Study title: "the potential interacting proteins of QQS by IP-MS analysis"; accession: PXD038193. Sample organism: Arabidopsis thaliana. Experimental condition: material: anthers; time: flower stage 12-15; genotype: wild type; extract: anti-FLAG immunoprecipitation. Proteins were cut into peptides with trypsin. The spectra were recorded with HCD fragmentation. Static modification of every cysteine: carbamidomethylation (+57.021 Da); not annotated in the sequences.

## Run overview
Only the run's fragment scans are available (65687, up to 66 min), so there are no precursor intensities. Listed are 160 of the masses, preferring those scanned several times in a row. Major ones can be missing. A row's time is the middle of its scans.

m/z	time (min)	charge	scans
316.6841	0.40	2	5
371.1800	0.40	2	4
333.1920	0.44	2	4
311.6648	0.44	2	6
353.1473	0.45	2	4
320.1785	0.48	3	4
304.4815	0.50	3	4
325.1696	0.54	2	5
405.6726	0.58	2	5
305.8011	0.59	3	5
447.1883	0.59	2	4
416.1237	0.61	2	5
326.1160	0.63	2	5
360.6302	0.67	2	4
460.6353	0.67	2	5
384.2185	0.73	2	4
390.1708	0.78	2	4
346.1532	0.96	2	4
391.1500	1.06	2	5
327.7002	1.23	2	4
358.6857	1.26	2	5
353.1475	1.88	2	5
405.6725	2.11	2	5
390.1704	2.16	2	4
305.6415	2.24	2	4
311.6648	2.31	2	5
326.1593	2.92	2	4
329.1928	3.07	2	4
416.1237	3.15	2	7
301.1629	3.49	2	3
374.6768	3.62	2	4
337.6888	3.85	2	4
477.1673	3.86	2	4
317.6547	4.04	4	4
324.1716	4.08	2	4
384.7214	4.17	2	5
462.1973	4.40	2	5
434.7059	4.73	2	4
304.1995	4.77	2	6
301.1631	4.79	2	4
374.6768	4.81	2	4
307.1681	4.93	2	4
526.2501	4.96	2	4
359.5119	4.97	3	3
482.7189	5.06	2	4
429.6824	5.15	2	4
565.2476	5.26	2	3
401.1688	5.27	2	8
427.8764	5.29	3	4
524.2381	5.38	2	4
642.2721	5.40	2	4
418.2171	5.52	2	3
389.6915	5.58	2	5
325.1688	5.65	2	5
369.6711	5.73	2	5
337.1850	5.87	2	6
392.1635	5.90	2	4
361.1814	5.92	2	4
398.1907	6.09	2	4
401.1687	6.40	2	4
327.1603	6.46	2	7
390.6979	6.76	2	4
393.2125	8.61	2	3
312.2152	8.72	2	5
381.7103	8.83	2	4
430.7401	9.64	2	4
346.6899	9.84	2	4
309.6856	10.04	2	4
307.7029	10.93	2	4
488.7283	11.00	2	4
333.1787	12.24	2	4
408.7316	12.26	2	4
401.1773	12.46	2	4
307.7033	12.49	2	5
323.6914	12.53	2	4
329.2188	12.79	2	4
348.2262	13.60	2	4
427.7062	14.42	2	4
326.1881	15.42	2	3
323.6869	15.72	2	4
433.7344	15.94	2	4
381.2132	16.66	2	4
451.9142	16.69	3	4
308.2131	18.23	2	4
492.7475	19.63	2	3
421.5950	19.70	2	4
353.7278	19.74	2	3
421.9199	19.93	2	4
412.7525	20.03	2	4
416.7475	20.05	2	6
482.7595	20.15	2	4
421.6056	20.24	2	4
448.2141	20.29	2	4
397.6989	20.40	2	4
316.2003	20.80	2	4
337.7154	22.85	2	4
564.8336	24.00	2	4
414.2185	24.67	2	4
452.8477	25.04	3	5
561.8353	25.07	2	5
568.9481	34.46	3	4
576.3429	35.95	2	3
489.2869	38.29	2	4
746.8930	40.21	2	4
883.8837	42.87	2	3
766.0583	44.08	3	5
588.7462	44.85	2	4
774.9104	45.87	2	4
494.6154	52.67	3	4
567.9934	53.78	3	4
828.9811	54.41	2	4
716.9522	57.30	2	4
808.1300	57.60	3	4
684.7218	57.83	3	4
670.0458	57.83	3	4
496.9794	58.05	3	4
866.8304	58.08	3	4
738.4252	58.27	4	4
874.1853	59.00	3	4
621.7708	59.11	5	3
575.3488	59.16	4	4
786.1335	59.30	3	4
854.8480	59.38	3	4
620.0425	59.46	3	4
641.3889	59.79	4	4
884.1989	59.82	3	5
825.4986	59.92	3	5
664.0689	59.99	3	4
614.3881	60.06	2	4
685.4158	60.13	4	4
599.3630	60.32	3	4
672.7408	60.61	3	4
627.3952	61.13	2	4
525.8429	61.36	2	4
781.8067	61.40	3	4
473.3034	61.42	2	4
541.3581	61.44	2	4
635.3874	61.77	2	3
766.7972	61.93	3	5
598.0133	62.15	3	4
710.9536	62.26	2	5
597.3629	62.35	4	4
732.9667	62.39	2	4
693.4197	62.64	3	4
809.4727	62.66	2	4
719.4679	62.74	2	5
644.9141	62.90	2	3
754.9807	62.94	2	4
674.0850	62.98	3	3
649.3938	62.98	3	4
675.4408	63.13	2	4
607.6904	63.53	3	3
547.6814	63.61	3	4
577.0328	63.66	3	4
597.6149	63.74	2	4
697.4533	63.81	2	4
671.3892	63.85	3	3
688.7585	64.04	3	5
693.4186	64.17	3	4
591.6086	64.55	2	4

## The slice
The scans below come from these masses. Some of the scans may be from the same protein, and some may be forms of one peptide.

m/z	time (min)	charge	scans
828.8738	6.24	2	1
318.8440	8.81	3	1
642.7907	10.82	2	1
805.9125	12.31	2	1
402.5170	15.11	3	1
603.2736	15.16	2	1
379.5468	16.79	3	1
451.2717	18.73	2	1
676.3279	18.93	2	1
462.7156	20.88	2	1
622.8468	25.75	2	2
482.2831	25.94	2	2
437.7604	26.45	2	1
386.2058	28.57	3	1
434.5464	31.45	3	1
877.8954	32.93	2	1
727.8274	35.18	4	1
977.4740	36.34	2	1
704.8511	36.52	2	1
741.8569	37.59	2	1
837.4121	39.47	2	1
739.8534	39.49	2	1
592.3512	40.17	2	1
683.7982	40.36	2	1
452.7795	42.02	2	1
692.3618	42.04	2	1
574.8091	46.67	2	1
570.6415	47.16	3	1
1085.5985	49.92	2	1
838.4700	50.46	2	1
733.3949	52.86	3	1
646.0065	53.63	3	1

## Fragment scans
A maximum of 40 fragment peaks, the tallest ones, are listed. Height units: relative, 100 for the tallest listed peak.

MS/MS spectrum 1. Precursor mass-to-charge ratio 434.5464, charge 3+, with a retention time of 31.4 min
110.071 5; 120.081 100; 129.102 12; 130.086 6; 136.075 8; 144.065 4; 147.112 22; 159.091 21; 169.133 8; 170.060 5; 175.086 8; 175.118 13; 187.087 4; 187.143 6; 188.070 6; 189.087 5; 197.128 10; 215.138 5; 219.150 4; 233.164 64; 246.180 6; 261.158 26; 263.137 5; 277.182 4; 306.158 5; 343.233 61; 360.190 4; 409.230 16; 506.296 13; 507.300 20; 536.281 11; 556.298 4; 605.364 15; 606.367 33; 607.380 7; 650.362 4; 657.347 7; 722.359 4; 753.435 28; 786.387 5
Putative peptide: ETVWETFPHR [confident]
Fragment ions: imm H 110.071, imm F 120.081, imm W 159.091, y(1) 175.118, y(3) 409.230, y(4) 556.298, y(5) 657.347, y(6) 786.387

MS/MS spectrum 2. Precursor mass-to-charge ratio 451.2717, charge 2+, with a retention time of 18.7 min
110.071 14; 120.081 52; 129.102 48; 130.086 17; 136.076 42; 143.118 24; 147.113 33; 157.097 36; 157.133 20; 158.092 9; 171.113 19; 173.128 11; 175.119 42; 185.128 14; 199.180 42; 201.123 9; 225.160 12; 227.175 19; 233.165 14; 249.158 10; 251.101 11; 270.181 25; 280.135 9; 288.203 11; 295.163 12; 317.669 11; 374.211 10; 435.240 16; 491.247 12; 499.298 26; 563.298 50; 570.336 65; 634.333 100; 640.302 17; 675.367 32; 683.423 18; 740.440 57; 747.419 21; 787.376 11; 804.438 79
Putative peptide: ILAIGSAEK [tentative]
Fragment ions: y(1)-H2O 129.102, y(1)-NH3 130.086, y(1) 147.113, a(2) 199.180, b(2) 227.175, y(5) 491.247, y(7) 675.367

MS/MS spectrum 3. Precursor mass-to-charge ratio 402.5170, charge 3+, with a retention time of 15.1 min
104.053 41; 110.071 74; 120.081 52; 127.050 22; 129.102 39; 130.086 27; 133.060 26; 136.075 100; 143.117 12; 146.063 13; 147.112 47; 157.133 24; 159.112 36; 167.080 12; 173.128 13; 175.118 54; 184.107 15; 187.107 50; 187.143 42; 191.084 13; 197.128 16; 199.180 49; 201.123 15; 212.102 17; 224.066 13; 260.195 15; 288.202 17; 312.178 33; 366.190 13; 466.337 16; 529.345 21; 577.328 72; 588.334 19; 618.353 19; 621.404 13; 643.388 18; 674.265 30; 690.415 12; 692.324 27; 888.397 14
Putative peptide: MSVTLSCDHR [tentative]
Fragment ions: imm M 104.053, imm H 110.071, y(1) 175.118, a(2) 191.084, y(2) 312.178, y(5) 674.265, y(7) 888.397

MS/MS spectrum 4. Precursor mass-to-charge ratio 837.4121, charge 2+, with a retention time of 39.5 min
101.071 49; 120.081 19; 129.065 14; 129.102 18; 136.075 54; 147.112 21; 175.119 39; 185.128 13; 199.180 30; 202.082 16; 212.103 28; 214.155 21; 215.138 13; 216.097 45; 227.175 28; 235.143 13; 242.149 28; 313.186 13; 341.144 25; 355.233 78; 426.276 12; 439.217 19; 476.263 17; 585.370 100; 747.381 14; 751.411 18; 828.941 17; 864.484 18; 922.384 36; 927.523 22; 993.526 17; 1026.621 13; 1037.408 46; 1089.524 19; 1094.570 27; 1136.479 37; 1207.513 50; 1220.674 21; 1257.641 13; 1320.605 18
Putative peptide: TNSNYTELAQLYEK [fairly confident]
Fragment ions: imm Q 101.071, y(1)-H2O 129.102, imm Y 136.075, y(1) 147.112, b(2) 216.097, int(LAQ) 313.186, y(3) 439.217, y(7) 864.484, y(8) 993.526, y(9) 1094.570, y(10) 1257.641

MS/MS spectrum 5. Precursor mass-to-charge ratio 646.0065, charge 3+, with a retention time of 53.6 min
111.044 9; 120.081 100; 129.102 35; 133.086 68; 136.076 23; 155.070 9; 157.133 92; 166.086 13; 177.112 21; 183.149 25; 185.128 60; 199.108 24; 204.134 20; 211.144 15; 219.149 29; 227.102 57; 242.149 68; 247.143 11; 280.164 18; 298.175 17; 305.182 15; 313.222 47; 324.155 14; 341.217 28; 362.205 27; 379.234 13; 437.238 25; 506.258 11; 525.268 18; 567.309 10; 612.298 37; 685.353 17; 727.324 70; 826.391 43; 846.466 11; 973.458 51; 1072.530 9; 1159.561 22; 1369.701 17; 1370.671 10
Putative peptide: AIGVPEPLSVFVDSYGTGK [confident]
Fragment ions: imm F 120.081, y(1)-H2O 129.102, imm Y 136.076, a(2) 157.133, int(PL-CO) 183.149, b(2) 185.128, int(PE-CO) 199.108, y(2) 204.134, int(PL) 211.144, int(VF-CO) 219.149, int(PE) 227.102, b(3) 242.149, int(VF) 247.143, int(PLS-H2O) 280.164, int(PLS) 298.175, y(3) 305.182, a(4) 313.222, int(PEP) 324.155, b(4) 341.217, y(4) 362.205, int(PEPL) 437.238, y(5) 525.268, b(6) 567.309, y(6) 612.298, y(13)++ 685.353, y(7) 727.324, y(8) 826.391, b(9)-H2O 846.466, y(9) 973.458, y(10) 1072.530, y(11) 1159.561, y(13) 1369.701

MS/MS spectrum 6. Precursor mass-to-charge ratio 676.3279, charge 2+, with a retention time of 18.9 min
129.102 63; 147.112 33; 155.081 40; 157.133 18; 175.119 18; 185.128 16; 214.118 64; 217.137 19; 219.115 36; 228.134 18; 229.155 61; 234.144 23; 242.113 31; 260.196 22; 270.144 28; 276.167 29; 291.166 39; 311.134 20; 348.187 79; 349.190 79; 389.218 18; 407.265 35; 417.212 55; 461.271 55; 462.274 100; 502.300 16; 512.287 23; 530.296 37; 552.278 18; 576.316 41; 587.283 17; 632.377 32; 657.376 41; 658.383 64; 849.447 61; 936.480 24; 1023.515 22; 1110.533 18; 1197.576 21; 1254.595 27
Putative peptide: PGSSSSPTVFETR [confident]
Fragment ions: b(2) 155.081, y(1) 175.119, a(3) 214.118, b(3) 242.113, y(2) 276.167, b(4)-H2O 311.134, y(4) 552.278, y(7) 849.447, y(8) 936.480, y(9) 1023.515, y(10) 1110.533, y(11) 1197.576, y(12) 1254.595

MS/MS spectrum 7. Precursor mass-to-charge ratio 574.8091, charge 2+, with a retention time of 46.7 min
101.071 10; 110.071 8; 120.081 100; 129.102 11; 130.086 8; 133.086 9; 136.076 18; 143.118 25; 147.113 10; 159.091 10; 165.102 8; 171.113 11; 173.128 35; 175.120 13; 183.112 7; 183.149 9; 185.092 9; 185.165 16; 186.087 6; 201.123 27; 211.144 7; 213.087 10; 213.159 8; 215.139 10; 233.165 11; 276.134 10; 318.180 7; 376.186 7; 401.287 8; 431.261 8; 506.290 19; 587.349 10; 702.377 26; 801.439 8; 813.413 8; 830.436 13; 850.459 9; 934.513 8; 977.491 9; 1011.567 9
Putative peptide: GLFQDADLLR isolated at M+1 [confident]
Fragment ions: imm Q 101.071, imm F 120.081, a(2) 143.118, b(2) 171.113, y(1) 175.120, int(FQ) 276.134, b(3) 318.180, y(3) 401.287, y(5) 587.349, y(6) 702.377, y(7)-NH3 813.413, y(7) 830.436

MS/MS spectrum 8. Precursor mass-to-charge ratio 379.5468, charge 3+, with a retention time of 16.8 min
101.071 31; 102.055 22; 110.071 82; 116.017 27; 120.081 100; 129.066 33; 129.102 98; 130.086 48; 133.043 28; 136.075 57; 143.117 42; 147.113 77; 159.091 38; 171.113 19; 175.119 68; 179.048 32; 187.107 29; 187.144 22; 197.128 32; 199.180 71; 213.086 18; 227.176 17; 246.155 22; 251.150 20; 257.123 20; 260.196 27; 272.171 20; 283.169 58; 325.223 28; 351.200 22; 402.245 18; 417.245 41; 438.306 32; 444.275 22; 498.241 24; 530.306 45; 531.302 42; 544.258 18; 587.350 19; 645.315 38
Putative peptide: KPVIAAIHGAC [leaning]
Fragment ions: imm H 110.071, imm C(cam) 133.043, y(1) 179.048, b(3) 325.223, b(4) 438.306, b(9)++ 444.275

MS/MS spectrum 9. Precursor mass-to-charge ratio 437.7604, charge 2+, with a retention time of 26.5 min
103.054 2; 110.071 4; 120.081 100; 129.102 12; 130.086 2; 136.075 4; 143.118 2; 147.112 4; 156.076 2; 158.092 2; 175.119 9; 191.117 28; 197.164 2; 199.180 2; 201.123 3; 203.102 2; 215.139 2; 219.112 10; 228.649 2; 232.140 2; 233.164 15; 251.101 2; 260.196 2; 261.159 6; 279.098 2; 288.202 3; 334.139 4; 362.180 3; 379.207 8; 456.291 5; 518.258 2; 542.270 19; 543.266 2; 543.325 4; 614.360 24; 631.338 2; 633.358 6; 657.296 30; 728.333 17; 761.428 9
Putative peptide: IFASPLAR [fairly confident]
Fragment ions: imm F 120.081, y(1)-NH3 158.092, y(1) 175.119, y(4)++ 228.649, a(2) 233.164, b(2) 261.159, y(4) 456.291, y(5) 543.325, y(6) 614.360, y(7) 761.428
Looks chimeric with: FADYFGR (2+, m/z 438.21): b(2) 219.112, y(2) 232.140, b(3) 334.139, y(3) 379.207, y(4) 542.270, y(5) 657.296, y(6) 728.333

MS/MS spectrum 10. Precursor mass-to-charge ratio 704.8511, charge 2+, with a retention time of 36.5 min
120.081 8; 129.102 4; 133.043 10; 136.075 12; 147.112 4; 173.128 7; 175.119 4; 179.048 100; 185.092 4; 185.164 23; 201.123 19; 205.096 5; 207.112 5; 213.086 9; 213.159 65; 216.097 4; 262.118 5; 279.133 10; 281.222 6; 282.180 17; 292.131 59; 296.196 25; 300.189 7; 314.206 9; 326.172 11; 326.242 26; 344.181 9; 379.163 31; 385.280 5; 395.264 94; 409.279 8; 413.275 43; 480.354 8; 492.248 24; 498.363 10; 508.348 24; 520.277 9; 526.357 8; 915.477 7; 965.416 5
Putative peptide: SFCVGLEGSPDLK [doubtful]
Fragment ions: imm F 120.081, y(1)-H2O 129.102, imm C(cam) 133.043, y(1) 147.112, a(2) 207.112, y(9) 915.477

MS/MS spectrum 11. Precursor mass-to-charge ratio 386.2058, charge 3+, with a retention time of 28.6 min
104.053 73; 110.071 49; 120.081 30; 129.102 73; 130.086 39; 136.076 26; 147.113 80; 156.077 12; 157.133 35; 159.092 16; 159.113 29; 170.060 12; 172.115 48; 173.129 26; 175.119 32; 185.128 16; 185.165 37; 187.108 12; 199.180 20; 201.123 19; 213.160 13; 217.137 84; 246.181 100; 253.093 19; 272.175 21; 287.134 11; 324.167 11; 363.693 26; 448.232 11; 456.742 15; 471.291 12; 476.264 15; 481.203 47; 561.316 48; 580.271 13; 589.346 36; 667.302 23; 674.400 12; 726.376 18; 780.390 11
Putative peptide: MISVHDLDVK [fairly confident]
Fragment ions: imm M 104.053, imm H 110.071, y(1)-H2O 129.102, y(1)-NH3 130.086, y(1) 147.113, int(SV-CO) 159.113, int(IS-CO) 173.129, int(SV) 187.108, int(IS) 201.123, a(2) 217.137, y(2) 246.181, int(HD) 253.093, int(SVH) 324.167, y(6)++ 363.693, y(8)-NH3++ 448.232, y(8)++ 456.742, int(HDLD) 481.203, y(6) 726.376

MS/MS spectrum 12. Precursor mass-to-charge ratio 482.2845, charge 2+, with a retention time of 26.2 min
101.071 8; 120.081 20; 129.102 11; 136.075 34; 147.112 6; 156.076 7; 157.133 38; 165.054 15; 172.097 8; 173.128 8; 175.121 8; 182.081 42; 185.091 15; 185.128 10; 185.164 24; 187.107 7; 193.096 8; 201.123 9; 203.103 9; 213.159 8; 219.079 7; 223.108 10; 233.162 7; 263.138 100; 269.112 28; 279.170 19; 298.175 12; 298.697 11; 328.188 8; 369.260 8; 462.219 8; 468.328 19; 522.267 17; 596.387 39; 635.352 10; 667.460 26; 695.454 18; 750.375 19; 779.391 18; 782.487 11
Putative peptide: RVIVQVSY [confident]
Fragment ions: imm Q 101.071, imm Y 136.075, y(1) 182.081, y(2) 269.112, b(5)++ 298.697, b(3) 369.260, b(4) 468.328, b(5) 596.387, a(6) 667.460, b(6) 695.454, b(7) 782.487

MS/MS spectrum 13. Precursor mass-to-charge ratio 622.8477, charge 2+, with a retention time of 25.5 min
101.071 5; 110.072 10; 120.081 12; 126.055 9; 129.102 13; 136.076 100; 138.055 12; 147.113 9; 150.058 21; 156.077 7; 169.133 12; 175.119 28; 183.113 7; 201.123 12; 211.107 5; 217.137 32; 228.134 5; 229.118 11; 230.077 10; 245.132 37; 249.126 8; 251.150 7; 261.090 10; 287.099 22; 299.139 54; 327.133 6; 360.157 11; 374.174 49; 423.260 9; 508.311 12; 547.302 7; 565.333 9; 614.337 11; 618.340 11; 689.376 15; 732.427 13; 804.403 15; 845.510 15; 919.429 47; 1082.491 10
Putative peptide: no confident match
Seems to contain ions of: YYDDAACVLR (2+, m/z 623.28): y(1) 175.119, b(2) 327.133, y(4) 547.302, y(5) 618.340, y(6) 689.376, y(7) 804.403, y(8) 919.429, y(9) 1082.491

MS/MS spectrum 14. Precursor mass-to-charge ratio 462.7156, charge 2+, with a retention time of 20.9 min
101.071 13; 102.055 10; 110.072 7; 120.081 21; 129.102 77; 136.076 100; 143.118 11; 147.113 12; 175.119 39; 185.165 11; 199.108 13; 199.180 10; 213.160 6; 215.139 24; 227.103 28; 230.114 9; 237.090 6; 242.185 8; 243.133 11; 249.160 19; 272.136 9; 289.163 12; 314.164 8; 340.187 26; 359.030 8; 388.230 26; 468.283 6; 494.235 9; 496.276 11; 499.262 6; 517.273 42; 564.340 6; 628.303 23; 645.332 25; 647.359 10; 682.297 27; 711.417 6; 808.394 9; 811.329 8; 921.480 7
Putative peptide: LEGMGFDR [leaning]
Fragment ions: imm E 102.055, imm F 120.081, y(1) 175.119, a(2) 215.139, b(2) 243.133, y(2)-H2O 272.136, y(4) 494.235, y(6) 682.297

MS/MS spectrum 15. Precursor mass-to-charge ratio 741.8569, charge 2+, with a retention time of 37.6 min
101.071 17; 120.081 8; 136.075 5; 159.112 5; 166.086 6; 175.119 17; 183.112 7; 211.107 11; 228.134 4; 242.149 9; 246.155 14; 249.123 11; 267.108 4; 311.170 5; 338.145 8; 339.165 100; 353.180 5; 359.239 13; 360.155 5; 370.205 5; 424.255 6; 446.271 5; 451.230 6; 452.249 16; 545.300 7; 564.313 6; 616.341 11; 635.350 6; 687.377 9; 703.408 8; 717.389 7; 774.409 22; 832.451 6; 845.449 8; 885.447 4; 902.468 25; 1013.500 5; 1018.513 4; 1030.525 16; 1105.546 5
Putative peptide: EFTSDAESAVASLR [confident]
Fragment ions: imm F 120.081, y(1) 175.119, a(2) 249.123, b(3)-H2O 360.155, y(4) 446.271, y(9)++ 452.249, y(7) 703.408, y(8) 832.451, y(10) 1018.513, y(11) 1105.546

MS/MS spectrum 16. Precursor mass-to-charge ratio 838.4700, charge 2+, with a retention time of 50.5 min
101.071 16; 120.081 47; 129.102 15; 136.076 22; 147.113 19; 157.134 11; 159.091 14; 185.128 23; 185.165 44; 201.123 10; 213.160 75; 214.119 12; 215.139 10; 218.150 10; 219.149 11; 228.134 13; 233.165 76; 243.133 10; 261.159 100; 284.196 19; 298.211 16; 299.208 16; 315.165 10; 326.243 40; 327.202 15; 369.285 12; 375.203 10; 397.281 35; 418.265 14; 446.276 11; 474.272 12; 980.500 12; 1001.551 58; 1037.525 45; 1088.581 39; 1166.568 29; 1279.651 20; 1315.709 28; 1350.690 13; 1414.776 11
Putative peptide: IVLALEGGYNLDSIAK [confident]
Fragment ions: y(1)-H2O 129.102, imm Y 136.076, y(1) 147.113, a(2) 185.165, y(2)-NH3 201.123, b(2) 213.160, y(2) 218.150, int(VLA) 284.196, int(LAL) 298.211, b(3) 326.243, a(4) 369.285, b(4) 397.281, y(4) 418.265, y(9) 980.500, y(10) 1037.525, y(11) 1166.568, y(12) 1279.651, y(13) 1350.690

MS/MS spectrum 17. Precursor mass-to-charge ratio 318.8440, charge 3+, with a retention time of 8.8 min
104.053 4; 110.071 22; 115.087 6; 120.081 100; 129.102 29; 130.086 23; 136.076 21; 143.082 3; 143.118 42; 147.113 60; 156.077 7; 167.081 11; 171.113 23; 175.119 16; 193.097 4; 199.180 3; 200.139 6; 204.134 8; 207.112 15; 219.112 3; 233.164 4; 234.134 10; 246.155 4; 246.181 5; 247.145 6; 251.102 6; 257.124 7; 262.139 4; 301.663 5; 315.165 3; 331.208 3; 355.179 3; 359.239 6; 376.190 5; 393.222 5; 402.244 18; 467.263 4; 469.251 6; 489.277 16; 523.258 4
Putative peptide: QMLIHQGK [fairly confident]
Fragment ions: imm M 104.053, imm H 110.071, y(1)-H2O 129.102, y(1)-NH3 130.086, y(1) 147.113, y(2) 204.134, y(3)-NH3 315.165, b(3)-H2O 355.179, y(4) 469.251

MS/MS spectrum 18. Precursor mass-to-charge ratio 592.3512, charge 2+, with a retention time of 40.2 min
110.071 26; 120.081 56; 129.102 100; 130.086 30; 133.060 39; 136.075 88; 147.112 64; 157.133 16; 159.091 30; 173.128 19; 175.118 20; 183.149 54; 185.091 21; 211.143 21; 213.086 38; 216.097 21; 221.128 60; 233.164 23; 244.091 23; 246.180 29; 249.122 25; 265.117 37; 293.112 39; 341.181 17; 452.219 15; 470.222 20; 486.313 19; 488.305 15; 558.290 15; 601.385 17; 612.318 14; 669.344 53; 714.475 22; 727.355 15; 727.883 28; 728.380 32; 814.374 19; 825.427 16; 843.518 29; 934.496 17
Putative peptide: PDKEILEIVK [confident]
Fragment ions: y(1)-H2O 129.102, y(1)-NH3 130.086, y(1) 147.112, a(2) 185.091, b(2) 213.086, y(2) 246.180, b(3) 341.181, b(4) 470.222, y(8)++ 486.313, y(4) 488.305, y(5) 601.385, y(6) 714.475, b(7) 825.427, y(7) 843.518

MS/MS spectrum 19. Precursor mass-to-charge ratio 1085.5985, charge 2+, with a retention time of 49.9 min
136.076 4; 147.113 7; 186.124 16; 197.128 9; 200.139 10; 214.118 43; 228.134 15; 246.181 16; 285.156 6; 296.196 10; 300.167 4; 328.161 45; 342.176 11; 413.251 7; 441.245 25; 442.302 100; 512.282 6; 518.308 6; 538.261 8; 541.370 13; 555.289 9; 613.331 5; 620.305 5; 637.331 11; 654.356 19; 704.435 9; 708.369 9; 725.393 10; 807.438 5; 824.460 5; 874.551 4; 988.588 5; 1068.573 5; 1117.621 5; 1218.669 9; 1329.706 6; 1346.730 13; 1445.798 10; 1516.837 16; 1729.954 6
Putative peptide: NVNINVAVQTENGLYVPVVK [confident]
Fragment ions: imm Y 136.076, y(1) 147.113, a(2) 186.124, int(VP) 197.128, int(NI-CO) 200.139, b(2) 214.118, int(NI) 228.134, y(2) 246.181, int(NVA) 285.156, int(VPV) 296.196, a(3) 300.167, b(3) 328.161, int(NIN) 342.176, a(4) 413.251, b(4) 441.245, y(4) 442.302, b(5)-NH3 538.261, y(5) 541.370, b(5) 555.289, b(6)-NH3 637.331, b(6) 654.356, y(6) 704.435, b(7)-NH3 708.369, b(7) 725.393, b(8)-NH3 807.438, b(8) 824.460, y(9) 988.588, y(10) 1117.621, y(11) 1218.669, y(12)-NH3 1329.706, y(12) 1346.730, y(13) 1445.798, y(14) 1516.837, y(16) 1729.954

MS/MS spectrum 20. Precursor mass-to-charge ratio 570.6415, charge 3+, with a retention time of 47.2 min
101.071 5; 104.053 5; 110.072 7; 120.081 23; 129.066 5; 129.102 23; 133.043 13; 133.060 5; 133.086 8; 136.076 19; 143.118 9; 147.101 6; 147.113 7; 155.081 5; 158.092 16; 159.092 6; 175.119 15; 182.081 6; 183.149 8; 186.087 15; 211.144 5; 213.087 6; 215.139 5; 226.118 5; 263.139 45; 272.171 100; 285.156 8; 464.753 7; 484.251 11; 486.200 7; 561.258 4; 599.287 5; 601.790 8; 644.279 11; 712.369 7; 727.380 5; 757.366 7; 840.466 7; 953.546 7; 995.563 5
Putative peptide: IKPLCDLLICPDPR [confident]
Fragment ions: imm C(cam) 133.043, y(1)-NH3 158.092, y(1) 175.119, y(2) 272.171, y(4) 484.251, int(PLCD) 486.200, int(PLCDL) 599.287, y(5) 644.279, int(PLCDLL) 712.369, b(6) 727.380, y(6) 757.366, b(7) 840.466, b(8) 953.546

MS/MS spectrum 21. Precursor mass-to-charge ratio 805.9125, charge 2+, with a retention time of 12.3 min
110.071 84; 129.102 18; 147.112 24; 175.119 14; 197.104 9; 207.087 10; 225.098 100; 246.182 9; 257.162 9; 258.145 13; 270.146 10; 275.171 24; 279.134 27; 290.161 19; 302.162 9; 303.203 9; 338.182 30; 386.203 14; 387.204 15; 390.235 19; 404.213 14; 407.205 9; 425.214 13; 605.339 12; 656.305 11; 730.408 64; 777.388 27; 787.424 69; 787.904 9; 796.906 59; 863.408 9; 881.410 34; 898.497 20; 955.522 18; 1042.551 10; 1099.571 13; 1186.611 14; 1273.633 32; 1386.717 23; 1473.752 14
Putative peptide: HSISSGSGPAPGSVSGVK [confident]
Fragment ions: imm H 110.071, y(1)-H2O 129.102, y(1) 147.112, a(2) 197.104, b(2)-H2O 207.087, b(2) 225.098, y(2) 246.182, y(3) 303.203, b(3) 338.182, y(4) 390.235, b(4)-H2O 407.205, b(4) 425.214, b(7) 656.305, y(8) 730.408, precursor-H2O++ 796.906, b(10) 881.410, y(10) 898.497, y(11) 955.522, y(12) 1042.551, y(13) 1099.571, y(14) 1186.611, y(15) 1273.633, y(16) 1386.717, y(17) 1473.752

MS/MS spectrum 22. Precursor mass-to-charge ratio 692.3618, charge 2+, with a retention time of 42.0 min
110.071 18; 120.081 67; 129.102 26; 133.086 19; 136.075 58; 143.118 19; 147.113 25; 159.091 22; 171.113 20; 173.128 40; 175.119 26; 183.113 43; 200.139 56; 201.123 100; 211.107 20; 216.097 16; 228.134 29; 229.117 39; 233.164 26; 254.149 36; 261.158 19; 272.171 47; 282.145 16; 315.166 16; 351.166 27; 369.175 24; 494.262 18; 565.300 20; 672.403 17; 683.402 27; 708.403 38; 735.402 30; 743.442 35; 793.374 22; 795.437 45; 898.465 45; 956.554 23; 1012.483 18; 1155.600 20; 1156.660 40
Putative peptide: EVASVYGIAFEAK [confident]
Fragment ions: imm F 120.081, y(1)-H2O 129.102, imm Y 136.075, y(1) 147.113, y(2)-H2O 200.139, a(2) 201.123, b(2)-H2O 211.107, b(2) 229.117, b(3)-H2O 282.145, b(4)-H2O 369.175, y(4) 494.262, y(5) 565.300, y(7) 735.402, y(8) 898.465, y(11) 1155.600

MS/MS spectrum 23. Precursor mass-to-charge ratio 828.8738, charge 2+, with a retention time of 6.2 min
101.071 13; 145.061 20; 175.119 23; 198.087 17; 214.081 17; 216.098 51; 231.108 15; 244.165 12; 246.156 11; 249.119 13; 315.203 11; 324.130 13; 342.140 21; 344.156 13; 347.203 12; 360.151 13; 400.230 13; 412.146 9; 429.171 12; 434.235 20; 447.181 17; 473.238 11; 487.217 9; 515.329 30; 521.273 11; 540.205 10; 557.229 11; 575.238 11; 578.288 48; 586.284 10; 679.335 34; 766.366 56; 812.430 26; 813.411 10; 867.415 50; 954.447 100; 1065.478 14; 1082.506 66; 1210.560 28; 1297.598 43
Putative peptide: GSSQSQQSTSTGSSTAR [confident]
Fragment ions: imm Q 101.071, b(2) 145.061, y(1) 175.119, int(SQ-H2O) 198.087, b(3)-H2O 214.081, int(SQ) 216.098, y(2) 246.156, b(4)-H2O 342.140, int(QSQ) 344.156, y(3) 347.203, b(4) 360.151, b(5)-H2O 429.171, y(4) 434.235, b(5) 447.181, y(5) 521.273, b(6)-H2O 557.229, b(6) 575.238, y(6) 578.288, y(7) 679.335, y(8) 766.366, y(9) 867.415, y(10) 954.447, y(11)-NH3 1065.478, y(11) 1082.506, y(12) 1210.560, y(13) 1297.598

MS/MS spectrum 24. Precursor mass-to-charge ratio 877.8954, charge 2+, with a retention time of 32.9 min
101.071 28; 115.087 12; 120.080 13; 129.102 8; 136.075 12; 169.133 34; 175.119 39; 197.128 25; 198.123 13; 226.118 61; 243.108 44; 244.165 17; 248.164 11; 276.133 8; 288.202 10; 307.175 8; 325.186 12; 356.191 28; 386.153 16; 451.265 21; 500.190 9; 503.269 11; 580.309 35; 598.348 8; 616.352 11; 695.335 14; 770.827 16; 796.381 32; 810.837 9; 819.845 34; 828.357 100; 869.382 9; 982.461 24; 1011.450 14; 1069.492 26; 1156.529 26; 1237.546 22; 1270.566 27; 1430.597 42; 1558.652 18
Putative peptide: VPQCNSSWTDEYIR [confident]
Fragment ions: imm Q 101.071, imm Y 136.075, a(2) 169.133, y(1) 175.119, b(2) 197.128, int(PQ-CO) 198.123, int(PQ) 226.118, y(2) 288.202, b(3)-H2O 307.175, b(3) 325.186, y(3) 451.265, int(PQCN) 500.190, y(4) 580.309, y(5) 695.335, y(12)-H2O++ 770.827, y(6) 796.381, y(13)-NH3++ 819.845, y(13)++ 828.357, precursor-NH3++ 869.382, y(7) 982.461, y(8) 1069.492, y(9) 1156.529, y(10) 1270.566, y(11) 1430.597, y(12) 1558.652

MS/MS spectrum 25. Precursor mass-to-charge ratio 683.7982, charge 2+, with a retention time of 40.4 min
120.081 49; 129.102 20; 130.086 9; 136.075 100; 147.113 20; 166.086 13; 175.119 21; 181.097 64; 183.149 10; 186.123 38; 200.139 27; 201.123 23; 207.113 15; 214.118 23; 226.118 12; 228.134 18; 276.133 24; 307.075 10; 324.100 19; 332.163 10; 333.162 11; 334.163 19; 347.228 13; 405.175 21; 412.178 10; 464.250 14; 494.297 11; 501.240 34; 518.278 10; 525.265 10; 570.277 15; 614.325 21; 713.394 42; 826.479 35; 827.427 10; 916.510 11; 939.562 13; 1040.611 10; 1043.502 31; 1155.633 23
Putative peptide: YCSEDAFFSIK [fairly confident]
Fragment ions: imm F 120.081, y(1)-H2O 129.102, y(1)-NH3 130.086, imm Y 136.075, y(1) 147.113, b(2) 324.100, y(3) 347.228, y(4) 494.297, y(7) 827.427, y(9) 1043.502

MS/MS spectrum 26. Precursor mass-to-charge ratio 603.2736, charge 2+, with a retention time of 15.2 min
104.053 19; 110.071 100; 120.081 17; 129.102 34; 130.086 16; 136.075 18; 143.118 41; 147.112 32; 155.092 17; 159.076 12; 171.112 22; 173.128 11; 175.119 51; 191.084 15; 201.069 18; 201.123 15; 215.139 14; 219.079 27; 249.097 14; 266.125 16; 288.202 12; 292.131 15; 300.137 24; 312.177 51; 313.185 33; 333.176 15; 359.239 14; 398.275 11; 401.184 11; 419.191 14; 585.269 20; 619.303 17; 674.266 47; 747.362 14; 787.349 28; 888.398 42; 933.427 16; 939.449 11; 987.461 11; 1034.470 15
Putative peptide: MSVTLSCDHR [confident]
Fragment ions: imm M 104.053, imm H 110.071, int(VT-CO) 173.128, y(1) 175.119, a(2) 191.084, b(2)-H2O 201.069, int(VT) 201.123, int(TL) 215.139, b(2) 219.079, b(3)-H2O 300.137, y(2) 312.177, b(4)-H2O 401.184, b(4) 419.191, y(5) 674.266, y(6) 787.349, y(7) 888.398, y(8) 987.461

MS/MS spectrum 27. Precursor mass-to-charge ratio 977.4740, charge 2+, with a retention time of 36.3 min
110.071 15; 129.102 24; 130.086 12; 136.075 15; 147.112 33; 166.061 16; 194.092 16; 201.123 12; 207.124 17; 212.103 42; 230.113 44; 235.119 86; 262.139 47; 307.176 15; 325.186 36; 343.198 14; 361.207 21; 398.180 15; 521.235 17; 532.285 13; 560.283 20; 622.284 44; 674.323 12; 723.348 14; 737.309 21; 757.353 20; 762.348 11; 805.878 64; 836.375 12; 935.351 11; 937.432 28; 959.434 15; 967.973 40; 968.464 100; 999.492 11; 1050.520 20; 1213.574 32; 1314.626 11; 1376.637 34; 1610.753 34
Putative peptide: QTIPHYYLTVDTCVDK isolated at M+1 [confident]
Fragment ions: imm H 110.071, y(1)-H2O 129.102, y(1)-NH3 130.086, imm Y 136.075, y(1) 147.112, int(TV) 201.123, int(PH-CO) 207.124, b(2)-H2O 212.103, b(2) 230.113, int(PH) 235.119, y(2) 262.139, b(3)-H2O 325.186, b(3) 343.198, y(3) 361.207, int(PHY) 398.180, y(4) 521.235, b(5)-NH3 560.283, y(5) 622.284, int(PHYYL) 674.323, b(6)-NH3 723.348, y(6) 737.309, y(12)++ 757.353, y(13)++ 805.878, y(7) 836.375, y(8) 937.432, precursor-H2O++ 967.973, precursor-NH3++ 968.464, b(8)-NH3 999.492, y(9) 1050.520, y(10) 1213.574, b(11)-NH3 1314.626, y(11) 1376.637, y(13) 1610.753

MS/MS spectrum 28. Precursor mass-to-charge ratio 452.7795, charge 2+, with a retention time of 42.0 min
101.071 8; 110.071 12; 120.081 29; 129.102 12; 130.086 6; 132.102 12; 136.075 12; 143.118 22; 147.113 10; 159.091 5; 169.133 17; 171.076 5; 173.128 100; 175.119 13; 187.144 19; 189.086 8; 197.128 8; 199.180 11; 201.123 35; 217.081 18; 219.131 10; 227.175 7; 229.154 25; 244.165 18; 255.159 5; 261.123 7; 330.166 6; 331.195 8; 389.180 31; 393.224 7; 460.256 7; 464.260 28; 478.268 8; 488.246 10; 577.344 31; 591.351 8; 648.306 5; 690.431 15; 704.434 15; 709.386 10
Putative peptide: SLLLFSPK [fairly confident]
Fragment ions: imm F 120.081, y(1)-H2O 129.102, y(1)-NH3 130.086, y(1) 147.113, a(2) 173.128, b(2) 201.123, y(2) 244.165, y(3) 331.195, y(4)-H2O 460.256, y(4) 478.268, y(5) 591.351, y(6) 704.434

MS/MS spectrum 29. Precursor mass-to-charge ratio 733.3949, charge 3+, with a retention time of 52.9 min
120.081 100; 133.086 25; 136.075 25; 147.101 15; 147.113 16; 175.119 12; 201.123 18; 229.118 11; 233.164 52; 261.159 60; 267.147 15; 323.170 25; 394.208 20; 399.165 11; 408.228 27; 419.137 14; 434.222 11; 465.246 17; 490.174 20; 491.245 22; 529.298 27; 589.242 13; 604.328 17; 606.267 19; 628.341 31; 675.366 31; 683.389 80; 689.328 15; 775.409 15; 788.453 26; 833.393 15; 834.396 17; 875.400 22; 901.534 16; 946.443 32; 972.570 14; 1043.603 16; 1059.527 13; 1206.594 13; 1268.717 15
Putative peptide: QFCAVINPPQAAILAIGSAEK [confident]
Fragment ions: imm F 120.081, y(1) 147.113, int(PPQ) 323.170, int(PPQA) 394.208, b(3)-NH3 419.137, y(4) 434.222, int(PPQAA) 465.246, b(4)-NH3 490.174, y(5) 491.245, b(5)-NH3 589.242, y(6) 604.328, b(5) 606.267, y(7) 675.366, y(14)++ 683.389, y(8) 788.453, b(7) 833.393, y(9) 901.534, y(10) 972.570, y(11) 1043.603, y(13) 1268.717

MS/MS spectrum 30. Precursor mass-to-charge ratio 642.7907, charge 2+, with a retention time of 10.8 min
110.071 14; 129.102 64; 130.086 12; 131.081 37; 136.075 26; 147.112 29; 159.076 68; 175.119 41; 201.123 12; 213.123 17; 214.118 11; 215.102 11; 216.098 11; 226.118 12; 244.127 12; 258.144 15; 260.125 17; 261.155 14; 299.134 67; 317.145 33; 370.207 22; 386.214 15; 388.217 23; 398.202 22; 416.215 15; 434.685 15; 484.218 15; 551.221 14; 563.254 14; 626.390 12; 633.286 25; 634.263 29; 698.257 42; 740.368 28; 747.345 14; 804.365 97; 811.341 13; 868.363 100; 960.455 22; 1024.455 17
Putative peptide: QSSCSMQLTNK isolated at M+1 [leaning]
Fragment ions: y(1)-H2O 129.102, y(1)-NH3 130.086, y(1) 147.112, b(2) 216.098, y(2)-NH3 244.127, y(2) 261.155, precursor-H2O++ 633.286

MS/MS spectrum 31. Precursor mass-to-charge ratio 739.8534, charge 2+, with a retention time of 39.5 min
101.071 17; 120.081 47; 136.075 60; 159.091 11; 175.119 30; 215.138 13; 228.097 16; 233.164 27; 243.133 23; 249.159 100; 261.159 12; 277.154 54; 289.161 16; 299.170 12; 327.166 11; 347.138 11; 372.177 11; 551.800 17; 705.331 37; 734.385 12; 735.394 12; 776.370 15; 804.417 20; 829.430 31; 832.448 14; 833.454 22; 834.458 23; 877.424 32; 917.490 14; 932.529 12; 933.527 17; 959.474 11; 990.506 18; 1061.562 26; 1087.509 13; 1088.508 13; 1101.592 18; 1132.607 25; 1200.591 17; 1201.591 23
Putative peptide: SMQAAITAIEQCR [fairly confident]
Fragment ions: imm Q 101.071, y(1) 175.119, b(3) 347.138, y(5) 705.331, y(6) 776.370, y(7) 877.424, y(8) 990.506

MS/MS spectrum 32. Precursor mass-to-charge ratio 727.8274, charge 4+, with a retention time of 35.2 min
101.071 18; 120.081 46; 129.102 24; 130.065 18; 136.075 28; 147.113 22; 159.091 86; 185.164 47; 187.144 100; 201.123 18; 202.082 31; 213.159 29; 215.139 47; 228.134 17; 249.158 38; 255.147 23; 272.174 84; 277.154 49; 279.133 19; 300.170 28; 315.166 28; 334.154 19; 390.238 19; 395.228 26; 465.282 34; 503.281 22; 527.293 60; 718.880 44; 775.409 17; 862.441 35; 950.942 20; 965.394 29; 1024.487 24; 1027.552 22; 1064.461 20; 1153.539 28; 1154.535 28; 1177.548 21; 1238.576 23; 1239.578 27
Putative peptide: unknown

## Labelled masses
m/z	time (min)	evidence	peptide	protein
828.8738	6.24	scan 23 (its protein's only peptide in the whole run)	GSSQSQQSTSTGSSTAR	Protein transport protein Sec61 subunit beta (A0A178UKY9) (rests on one peptide)
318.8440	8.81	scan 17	QMLIHQGK	RAD23D (or a close relative)
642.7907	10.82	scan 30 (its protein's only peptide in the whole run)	QSSCSMQLTNK isolated at M+1 (uncertain)	PVA13, if the peptide is right (rests on one peptide)
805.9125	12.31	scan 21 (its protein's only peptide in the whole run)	HSISSGSGPAPGSVSGVK	Uncharacterized protein (A0A178UDV0) (rests on one peptide)
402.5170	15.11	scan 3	MSVTLSCDHR (uncertain)	At3g13930, if the peptide is right
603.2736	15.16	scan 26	MSVTLSCDHR	At3g13930
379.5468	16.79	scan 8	KPVIAAIHGAC (uncertain)	DCI1, if the peptide is right
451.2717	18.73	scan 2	ILAIGSAEK (uncertain)	At3g13930, if the peptide is right
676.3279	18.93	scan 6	PGSSSSPTVFETR	SEC24C
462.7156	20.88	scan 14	LEGMGFDR (uncertain)	RAD23D, if the peptide is right
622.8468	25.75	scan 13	unknown	-
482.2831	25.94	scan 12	RVIVQVSY	METK4
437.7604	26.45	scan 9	IFASPLAR	At3g13930
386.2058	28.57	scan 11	MISVHDLDVK	SEC24C
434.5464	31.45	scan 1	ETVWETFPHR	HDA5
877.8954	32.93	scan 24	VPQCNSSWTDEYIR	At3g13930
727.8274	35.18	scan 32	unknown	-
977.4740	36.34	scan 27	QTIPHYYLTVDTCVDK isolated at M+1	At3g13930 (or a close relative)
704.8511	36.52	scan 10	SFCVGLEGSPDLK (only a guess)	ASN1, if the peptide is right
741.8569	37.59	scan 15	EFTSDAESAVASLR	BRISC and BRCA1-A complex member 1 (A0A654FV28)
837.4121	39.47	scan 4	TNSNYTELAQLYEK	GPX6
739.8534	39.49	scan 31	SMQAAITAIEQCR	DCI1
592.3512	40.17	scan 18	PDKEILEIVK	METK4
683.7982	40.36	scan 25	YCSEDAFFSIK	DCI1
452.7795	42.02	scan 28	SLLLFSPK	SPI (or a close relative)
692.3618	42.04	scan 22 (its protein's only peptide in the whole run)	EVASVYGIAFEAK	At4g25040 (rests on one peptide)
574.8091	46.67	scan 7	GLFQDADLLR isolated at M+1	SPI
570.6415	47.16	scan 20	IKPLCDLLICPDPR	IMPA4
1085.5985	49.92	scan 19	NVNINVAVQTENGLYVPVVK	At3g13930 (or a close relative)
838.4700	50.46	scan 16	IVLALEGGYNLDSIAK	HDA5
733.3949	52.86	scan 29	QFCAVINPPQAAILAIGSAEK	At3g13930
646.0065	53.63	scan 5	AIGVPEPLSVFVDSYGTGK	METK4

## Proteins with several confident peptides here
- Scans 1 and 16: 2 peptides of Histone deacetylase 5 (HDA5, Q8RX28). These scans cover residues 323-338 and 496-505 of its 660 residues.
- Scans 5, 12 and 18: 3 peptides of S-adenosylmethionine synthase 4 (METK4, Q9LUT2). These scans cover residues 301-327 and 329-338 of its 393 residues.
- Scans 6 and 11: 2 peptides of Protein transport protein SEC24 C (SEC24C, Q9M081). These scans cover residues 339-351 and 936-945 of its 1080 residues.
- Scans 7 and 28: 2 peptides of Protein SPIRRIG (SPI, F4HZB2). These scans cover residues 945-952 and 1274-1283 of its 3601 residues. 1 of the peptides could also come from a close relative.
- Scans 9, 19, 24, 26, 27 and 29: 6 peptides of Dihydrolipoyllysine-residue acetyltransferase component 2 of pyruvate dehydrogenase complex, mitochondrial (At3g13930, Q8RWN9). These scans cover residues 247-254, 330-345, 382-395, 399-418, 467-487 and 504-513 of its 539 residues. 2 of the peptides could also come from a close relative. Scans 2 and 3 may belong here too.
- Scans 25 and 31: 2 peptides of Delta(3,5)-Delta(2,4)-dienoyl-CoA isomerase, peroxisomal (DCI1, Q9FHR8). These scans cover residues 102-114 and 140-150 of its 278 residues. Scan 8 may belong here too.